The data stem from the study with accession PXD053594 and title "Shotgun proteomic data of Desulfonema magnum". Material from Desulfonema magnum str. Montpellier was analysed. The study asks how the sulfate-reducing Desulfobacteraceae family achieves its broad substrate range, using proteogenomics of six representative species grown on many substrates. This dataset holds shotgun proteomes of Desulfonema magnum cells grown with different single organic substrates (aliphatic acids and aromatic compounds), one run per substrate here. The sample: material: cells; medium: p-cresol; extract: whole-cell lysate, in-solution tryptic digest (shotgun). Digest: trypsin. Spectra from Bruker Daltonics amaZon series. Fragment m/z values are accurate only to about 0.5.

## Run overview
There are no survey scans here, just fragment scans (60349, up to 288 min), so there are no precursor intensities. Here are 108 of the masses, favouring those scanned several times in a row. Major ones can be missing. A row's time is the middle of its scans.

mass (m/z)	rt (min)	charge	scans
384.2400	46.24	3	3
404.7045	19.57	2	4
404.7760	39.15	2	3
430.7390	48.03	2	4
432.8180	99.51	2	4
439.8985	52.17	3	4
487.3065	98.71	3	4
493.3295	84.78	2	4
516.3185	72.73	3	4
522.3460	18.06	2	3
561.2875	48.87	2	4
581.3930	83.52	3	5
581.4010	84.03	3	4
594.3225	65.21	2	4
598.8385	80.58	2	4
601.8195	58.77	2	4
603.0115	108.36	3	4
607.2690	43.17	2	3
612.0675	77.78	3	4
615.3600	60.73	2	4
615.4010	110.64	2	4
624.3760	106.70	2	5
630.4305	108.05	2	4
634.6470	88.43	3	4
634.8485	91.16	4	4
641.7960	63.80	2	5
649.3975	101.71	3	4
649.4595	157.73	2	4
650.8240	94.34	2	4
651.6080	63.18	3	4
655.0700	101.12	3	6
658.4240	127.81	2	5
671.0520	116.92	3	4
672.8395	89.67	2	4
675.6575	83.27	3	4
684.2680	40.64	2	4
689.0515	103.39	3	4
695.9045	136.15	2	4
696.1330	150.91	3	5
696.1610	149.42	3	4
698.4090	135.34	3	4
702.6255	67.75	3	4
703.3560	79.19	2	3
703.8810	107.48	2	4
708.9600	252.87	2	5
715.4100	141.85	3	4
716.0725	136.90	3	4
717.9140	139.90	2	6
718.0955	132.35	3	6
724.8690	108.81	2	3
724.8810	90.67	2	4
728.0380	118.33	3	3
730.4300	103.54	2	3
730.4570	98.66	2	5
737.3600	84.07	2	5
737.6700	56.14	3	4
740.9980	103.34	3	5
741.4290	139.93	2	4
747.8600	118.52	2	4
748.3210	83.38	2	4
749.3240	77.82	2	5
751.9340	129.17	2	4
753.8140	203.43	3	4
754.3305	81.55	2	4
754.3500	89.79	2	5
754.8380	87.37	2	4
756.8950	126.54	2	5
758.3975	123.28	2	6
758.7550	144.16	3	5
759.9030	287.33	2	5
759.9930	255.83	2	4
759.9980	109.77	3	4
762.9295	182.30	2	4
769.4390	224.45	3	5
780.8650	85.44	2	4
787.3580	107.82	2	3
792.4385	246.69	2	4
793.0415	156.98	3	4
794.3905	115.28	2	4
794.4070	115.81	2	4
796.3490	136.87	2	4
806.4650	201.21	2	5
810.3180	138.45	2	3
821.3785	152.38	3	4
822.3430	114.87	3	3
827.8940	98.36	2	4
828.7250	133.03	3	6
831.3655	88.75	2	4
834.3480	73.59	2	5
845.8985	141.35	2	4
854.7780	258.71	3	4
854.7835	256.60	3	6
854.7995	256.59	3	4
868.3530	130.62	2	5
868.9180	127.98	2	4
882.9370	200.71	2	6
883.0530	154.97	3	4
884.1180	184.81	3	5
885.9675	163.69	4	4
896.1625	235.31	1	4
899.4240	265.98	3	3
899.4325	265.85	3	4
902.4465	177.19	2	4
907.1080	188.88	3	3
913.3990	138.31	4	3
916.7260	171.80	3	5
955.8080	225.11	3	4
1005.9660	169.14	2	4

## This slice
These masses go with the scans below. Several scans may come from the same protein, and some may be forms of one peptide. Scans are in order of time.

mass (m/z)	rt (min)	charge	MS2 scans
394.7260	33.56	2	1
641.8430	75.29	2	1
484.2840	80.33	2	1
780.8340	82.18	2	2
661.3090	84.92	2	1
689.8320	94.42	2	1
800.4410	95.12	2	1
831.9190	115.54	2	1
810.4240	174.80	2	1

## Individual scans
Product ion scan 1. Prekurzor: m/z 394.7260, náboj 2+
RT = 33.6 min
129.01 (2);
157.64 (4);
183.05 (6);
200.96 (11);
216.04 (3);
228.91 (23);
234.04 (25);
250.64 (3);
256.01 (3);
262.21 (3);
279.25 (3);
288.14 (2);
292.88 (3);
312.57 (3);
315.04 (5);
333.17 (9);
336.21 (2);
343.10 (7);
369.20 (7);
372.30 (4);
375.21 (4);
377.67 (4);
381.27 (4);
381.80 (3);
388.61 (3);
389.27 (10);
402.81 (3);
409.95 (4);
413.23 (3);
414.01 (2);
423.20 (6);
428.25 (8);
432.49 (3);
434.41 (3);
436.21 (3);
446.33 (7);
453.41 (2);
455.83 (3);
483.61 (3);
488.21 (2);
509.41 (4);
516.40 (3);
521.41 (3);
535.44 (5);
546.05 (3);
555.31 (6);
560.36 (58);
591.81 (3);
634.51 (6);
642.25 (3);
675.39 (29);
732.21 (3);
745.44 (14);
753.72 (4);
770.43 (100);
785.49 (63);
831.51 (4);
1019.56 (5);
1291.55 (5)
Sequences that fit: {"IDNLVSK": "high, 95%"}
Identified fragments: y1-H2O+ 129.01; a2+ 200.96; y2-H2O+ 216.04; b2+ 228.91; y2+ 234.04; y3+ 333.17; b3+ 343.10; y4+ 446.33; b5+ 555.31; y5+ 560.36; b6+ 642.25; y6+ 675.39

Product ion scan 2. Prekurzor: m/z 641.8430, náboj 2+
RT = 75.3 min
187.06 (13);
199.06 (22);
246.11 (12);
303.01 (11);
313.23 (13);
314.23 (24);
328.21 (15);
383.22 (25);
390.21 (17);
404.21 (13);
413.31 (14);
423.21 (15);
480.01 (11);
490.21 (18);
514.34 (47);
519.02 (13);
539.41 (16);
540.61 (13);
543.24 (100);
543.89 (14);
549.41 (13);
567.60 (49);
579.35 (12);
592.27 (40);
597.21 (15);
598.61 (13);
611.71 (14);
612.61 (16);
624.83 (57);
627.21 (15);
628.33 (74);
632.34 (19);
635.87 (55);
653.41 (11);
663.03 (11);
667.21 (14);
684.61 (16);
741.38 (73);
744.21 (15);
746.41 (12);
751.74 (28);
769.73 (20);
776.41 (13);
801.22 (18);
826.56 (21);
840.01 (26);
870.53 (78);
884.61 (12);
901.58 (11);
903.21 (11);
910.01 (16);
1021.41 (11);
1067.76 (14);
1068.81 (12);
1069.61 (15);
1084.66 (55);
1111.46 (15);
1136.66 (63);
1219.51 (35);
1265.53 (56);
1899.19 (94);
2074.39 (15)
Sequences that fit: {"VVDVELNMHVK": "very high, 99%"}
Identified fragments: b2+ 199.06; y2+ 246.11; b3+ 314.23; y3+ 383.22; b4+ 413.31; y4+ 514.34; y9++ 543.24; y10++ 592.27; y5+ 628.33; y6+ 741.38; y7+ 870.53; y9+ 1084.66; b10+ 1136.66

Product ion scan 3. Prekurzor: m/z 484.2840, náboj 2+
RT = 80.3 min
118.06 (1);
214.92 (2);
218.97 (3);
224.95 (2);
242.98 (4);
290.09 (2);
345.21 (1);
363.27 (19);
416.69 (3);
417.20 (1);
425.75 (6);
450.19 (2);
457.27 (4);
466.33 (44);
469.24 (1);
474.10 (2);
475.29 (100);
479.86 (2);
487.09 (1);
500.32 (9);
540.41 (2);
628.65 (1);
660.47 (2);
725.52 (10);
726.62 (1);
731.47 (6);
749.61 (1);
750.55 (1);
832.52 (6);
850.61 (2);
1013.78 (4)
Sequences that fit: {"ELPKPIATV": "very high, 99%"}
Identified fragments: y1+ 118.06; y2+ 218.97; b2+ 242.98; y7++ 363.27; b8++ 425.75; b4-H2O+ 450.19; precursor-H2O++ 475.29; y5+ 500.32; b6-H2O+ 660.47; y7+ 725.52; y7+ 13C 726.62; b7-H2O+ 731.47; b8-H2O+ 832.52; b8+ 850.61

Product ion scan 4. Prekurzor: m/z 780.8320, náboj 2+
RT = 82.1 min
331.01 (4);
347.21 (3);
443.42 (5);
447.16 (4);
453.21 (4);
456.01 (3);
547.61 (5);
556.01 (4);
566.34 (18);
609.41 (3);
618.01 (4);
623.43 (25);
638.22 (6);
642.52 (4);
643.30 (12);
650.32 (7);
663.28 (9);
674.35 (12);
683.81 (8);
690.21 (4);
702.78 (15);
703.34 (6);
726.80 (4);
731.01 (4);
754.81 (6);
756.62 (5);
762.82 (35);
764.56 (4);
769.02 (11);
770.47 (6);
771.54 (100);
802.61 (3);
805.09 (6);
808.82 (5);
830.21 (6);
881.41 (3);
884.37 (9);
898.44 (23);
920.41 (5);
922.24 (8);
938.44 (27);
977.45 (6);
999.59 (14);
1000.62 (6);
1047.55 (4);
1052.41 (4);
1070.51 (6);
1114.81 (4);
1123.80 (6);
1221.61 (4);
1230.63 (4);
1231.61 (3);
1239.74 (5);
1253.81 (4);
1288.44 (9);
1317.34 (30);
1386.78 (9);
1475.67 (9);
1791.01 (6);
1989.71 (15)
Sequences that fit: {"GVSSC(+57.02)ATC(+57.02)DGPFFR": "very high, 99%"}
Identified fragments: y4+ 566.34; y5+ 623.43; y11-H2O++ 650.32; b7+ 663.28; y12++ 702.78; precursor-H2O++ 771.54; y7-NH3+ 881.41; y7+ 898.44; b9-H2O+ 920.41; b9+ 938.44; b10-H2O+ 977.45; y8+ 999.59; y8+ 13C 1000.62; y9-H2O+ 1052.41; y9+ 1070.51; b12-H2O+ 1221.61; y10+ 1230.63; y10+ 13C 1231.61; b12+ 1239.74; y11+ 1317.34; b13+ 1386.78

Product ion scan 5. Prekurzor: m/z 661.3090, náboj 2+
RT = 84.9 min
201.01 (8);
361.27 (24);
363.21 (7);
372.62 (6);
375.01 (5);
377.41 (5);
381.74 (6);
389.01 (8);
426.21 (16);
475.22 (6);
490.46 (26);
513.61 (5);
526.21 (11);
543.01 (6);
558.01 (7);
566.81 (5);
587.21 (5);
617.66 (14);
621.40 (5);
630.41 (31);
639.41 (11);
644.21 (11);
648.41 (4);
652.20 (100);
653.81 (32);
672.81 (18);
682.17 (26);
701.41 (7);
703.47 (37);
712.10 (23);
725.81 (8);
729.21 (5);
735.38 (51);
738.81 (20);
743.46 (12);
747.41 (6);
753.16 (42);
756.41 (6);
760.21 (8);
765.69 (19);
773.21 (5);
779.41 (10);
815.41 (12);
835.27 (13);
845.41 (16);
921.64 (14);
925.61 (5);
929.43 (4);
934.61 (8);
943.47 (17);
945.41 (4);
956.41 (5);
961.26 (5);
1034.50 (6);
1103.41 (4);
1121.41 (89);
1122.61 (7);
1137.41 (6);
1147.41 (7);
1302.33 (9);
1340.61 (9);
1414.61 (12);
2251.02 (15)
Sequences that fit: {"SLSLGESSAEWR": "very high, 99%"}
Identified fragments: b2+ 201.01; y2+ 361.27; y3+ 490.46; b6+ 587.21; y11++ 617.66; y5-H2O+ 630.41; y5+ 648.41; precursor-H2O++ 652.20; y6+ 735.38; b8-H2O+ 743.46; y8+ 921.64; b10-H2O+ 943.47; b10+ 961.26; y9+ 1034.50; y10-H2O+ 1103.41; y10+ 1121.41; y10+ 13C 1122.61; b11+ 1147.41

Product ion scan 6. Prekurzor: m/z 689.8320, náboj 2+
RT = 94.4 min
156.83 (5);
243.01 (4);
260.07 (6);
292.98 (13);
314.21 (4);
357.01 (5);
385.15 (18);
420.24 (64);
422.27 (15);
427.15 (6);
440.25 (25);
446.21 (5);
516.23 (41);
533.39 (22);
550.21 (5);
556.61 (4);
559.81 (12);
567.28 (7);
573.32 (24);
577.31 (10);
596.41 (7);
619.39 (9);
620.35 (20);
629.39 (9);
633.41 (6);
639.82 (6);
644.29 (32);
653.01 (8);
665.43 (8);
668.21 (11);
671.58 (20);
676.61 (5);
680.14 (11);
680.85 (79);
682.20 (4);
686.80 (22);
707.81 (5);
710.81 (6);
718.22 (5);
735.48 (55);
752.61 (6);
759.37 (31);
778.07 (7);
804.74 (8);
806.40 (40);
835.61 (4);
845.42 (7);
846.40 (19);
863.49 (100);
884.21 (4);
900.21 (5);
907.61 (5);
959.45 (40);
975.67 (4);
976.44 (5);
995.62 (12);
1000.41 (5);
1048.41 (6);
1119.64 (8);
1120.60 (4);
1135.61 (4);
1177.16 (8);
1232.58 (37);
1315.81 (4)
Sequences that fit: {"ALEAMGADSIC(+57.02)IK": "very high, 99%"}
Identified fragments: y2+ 260.07; b3+ 314.21; b4+ 385.15; y3+ 420.24; b5+ 516.23; y4+ or y10++ 533.39; b6+ 573.32; y5+ 620.35; b7+ 644.29; precursor-H2O++ 680.85; y6+ 735.48; b8+ 759.37; y7+ 806.40; y8-H2O+ 845.42; b9+ 846.40; y8+ 863.49; b10+ 959.45; y9-H2O+ 976.44; y10-NH3+ 1048.41; b11+ 1119.64; b11+ 13C 1120.60; b12+ 1232.58

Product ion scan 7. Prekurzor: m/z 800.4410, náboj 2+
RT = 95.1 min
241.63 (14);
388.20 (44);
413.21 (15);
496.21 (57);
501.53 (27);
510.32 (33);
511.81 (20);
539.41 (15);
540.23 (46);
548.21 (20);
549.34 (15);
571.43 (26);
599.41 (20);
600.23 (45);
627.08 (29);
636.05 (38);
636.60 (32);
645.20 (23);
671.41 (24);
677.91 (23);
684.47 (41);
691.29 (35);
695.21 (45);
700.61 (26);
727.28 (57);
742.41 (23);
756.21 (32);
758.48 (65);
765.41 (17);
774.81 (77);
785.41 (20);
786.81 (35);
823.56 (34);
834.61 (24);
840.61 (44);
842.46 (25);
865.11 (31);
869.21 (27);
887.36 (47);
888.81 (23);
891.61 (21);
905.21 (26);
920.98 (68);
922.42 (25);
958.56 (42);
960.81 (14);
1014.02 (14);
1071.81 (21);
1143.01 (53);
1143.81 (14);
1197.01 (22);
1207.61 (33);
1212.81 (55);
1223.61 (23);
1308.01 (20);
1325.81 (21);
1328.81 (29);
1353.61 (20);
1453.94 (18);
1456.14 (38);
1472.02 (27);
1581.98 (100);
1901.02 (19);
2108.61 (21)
Sequences that fit: {"SLEQALAEQELLKK": "very high, 99%"}
Identified fragments: y3+ 388.20; y4+ 501.53; y11-H2O++ 627.08; y11++ 636.05; y12++ 700.61; y6+ 758.48; b8+ 842.46; y7+ 887.36; y8+ 958.56; y9+ 1071.81; y10+ 1143.01; b11+ 1212.81; b12+ 1325.81; b13+ 1453.94

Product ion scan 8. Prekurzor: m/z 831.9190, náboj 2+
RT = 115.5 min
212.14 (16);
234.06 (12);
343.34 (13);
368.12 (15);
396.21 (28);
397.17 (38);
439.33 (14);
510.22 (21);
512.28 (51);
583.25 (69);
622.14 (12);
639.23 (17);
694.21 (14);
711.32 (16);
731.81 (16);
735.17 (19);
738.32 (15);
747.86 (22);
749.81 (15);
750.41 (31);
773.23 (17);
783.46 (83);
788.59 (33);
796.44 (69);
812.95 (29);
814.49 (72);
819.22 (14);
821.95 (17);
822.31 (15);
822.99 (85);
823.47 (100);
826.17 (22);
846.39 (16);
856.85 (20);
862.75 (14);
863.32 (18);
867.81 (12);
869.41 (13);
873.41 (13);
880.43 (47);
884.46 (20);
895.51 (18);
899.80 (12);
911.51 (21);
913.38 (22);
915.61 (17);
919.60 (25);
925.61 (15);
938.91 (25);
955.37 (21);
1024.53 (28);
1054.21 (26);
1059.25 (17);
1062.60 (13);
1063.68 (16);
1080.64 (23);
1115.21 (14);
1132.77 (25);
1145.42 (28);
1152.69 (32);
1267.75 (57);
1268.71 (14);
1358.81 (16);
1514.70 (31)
Sequences that fit: {"APNINELQSLADYSK": "very high, 99%"}
Identified fragments: y2+ 234.06; b4+ 396.21; y3+ 397.17; b5+ 510.22; y4+ 512.28; y5+ 583.25; b6+ 639.23; y13++ 747.86; y7+ 783.46; y14++ 796.44; precursor-H2O++ 822.99; b8+ 880.43; y8+ 911.51; y9+ 1024.53; b10-H2O+ 1062.60; b10+ 1080.64; y11+ 1267.75; y11+ 13C 1268.71

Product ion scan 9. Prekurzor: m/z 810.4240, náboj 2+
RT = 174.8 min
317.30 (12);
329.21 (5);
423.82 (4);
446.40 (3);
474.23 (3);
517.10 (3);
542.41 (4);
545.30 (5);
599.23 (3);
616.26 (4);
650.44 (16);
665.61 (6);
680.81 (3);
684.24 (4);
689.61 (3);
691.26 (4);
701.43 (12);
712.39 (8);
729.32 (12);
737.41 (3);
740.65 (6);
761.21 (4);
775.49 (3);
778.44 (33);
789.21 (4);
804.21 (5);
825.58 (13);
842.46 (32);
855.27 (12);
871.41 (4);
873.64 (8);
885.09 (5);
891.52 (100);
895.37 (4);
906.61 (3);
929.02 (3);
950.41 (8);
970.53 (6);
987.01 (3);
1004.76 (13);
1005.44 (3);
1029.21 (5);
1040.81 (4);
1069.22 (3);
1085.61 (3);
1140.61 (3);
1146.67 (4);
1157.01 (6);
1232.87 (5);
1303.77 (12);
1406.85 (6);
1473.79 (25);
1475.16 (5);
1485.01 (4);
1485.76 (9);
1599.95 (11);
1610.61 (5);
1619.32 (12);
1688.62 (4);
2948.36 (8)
Sequences that fit: {"VNEMAALLQDFAGLK": "very high, 99%"}
Identified fragments: y3+ 317.30; b4+ 474.23; b5+ 545.30; b6-NH3+ 599.23; b6+ 616.26; y6+ 650.44; a7+ 701.43; b7-NH3+ 712.39; b7+ 729.32; y14++ 761.21; y7+ 778.44; b8-NH3+ 825.58; b8+ 842.46; y8-H2O+ 873.64; y8+ 891.52; b9+ 970.53; y9+ 1004.76; b10+ 1085.61; y11+ 1146.67; b12+ 1303.77; y13+ 1406.85; b14+ 1473.79

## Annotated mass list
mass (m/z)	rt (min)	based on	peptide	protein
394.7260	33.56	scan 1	IDNLVSK	bhsC
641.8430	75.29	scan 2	VVDVELNMHVK	BamO
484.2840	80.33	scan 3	ELPKPIATV	aprB
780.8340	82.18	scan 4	GVSSC(+57.02)ATC(+57.02)DGPFFR	trxB
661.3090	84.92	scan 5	SLSLGESSAEWR	DUF1566 (A0A975BU58)
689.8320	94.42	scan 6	ALEAMGADSIC(+57.02)IK	Pyruvate carboxylase subunit B, PycB-like (A0A975GQF6)
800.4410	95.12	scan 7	SLEQALAEQELLKK	Pyruvate carboxylase subunit B, PycB-like (A0A975GQF6)
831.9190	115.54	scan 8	APNINELQSLADYSK	DUF1566 (A0A975BU58)
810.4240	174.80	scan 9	VNEMAALLQDFAGLK	acsA1

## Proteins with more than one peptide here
- Scans 5 and 8: 2 peptides of DUF1566 (dnm_076320, A0A975BU58). These scans cover residues 117-128 and 264-278 of its 386 residues.
- Scans 6 and 7: 2 peptides of Pyruvate carboxylase subunit B, PycB-like (dnm_059070, A0A975GQF6). These scans cover residues 189-201 and 492-505 of its 689 residues.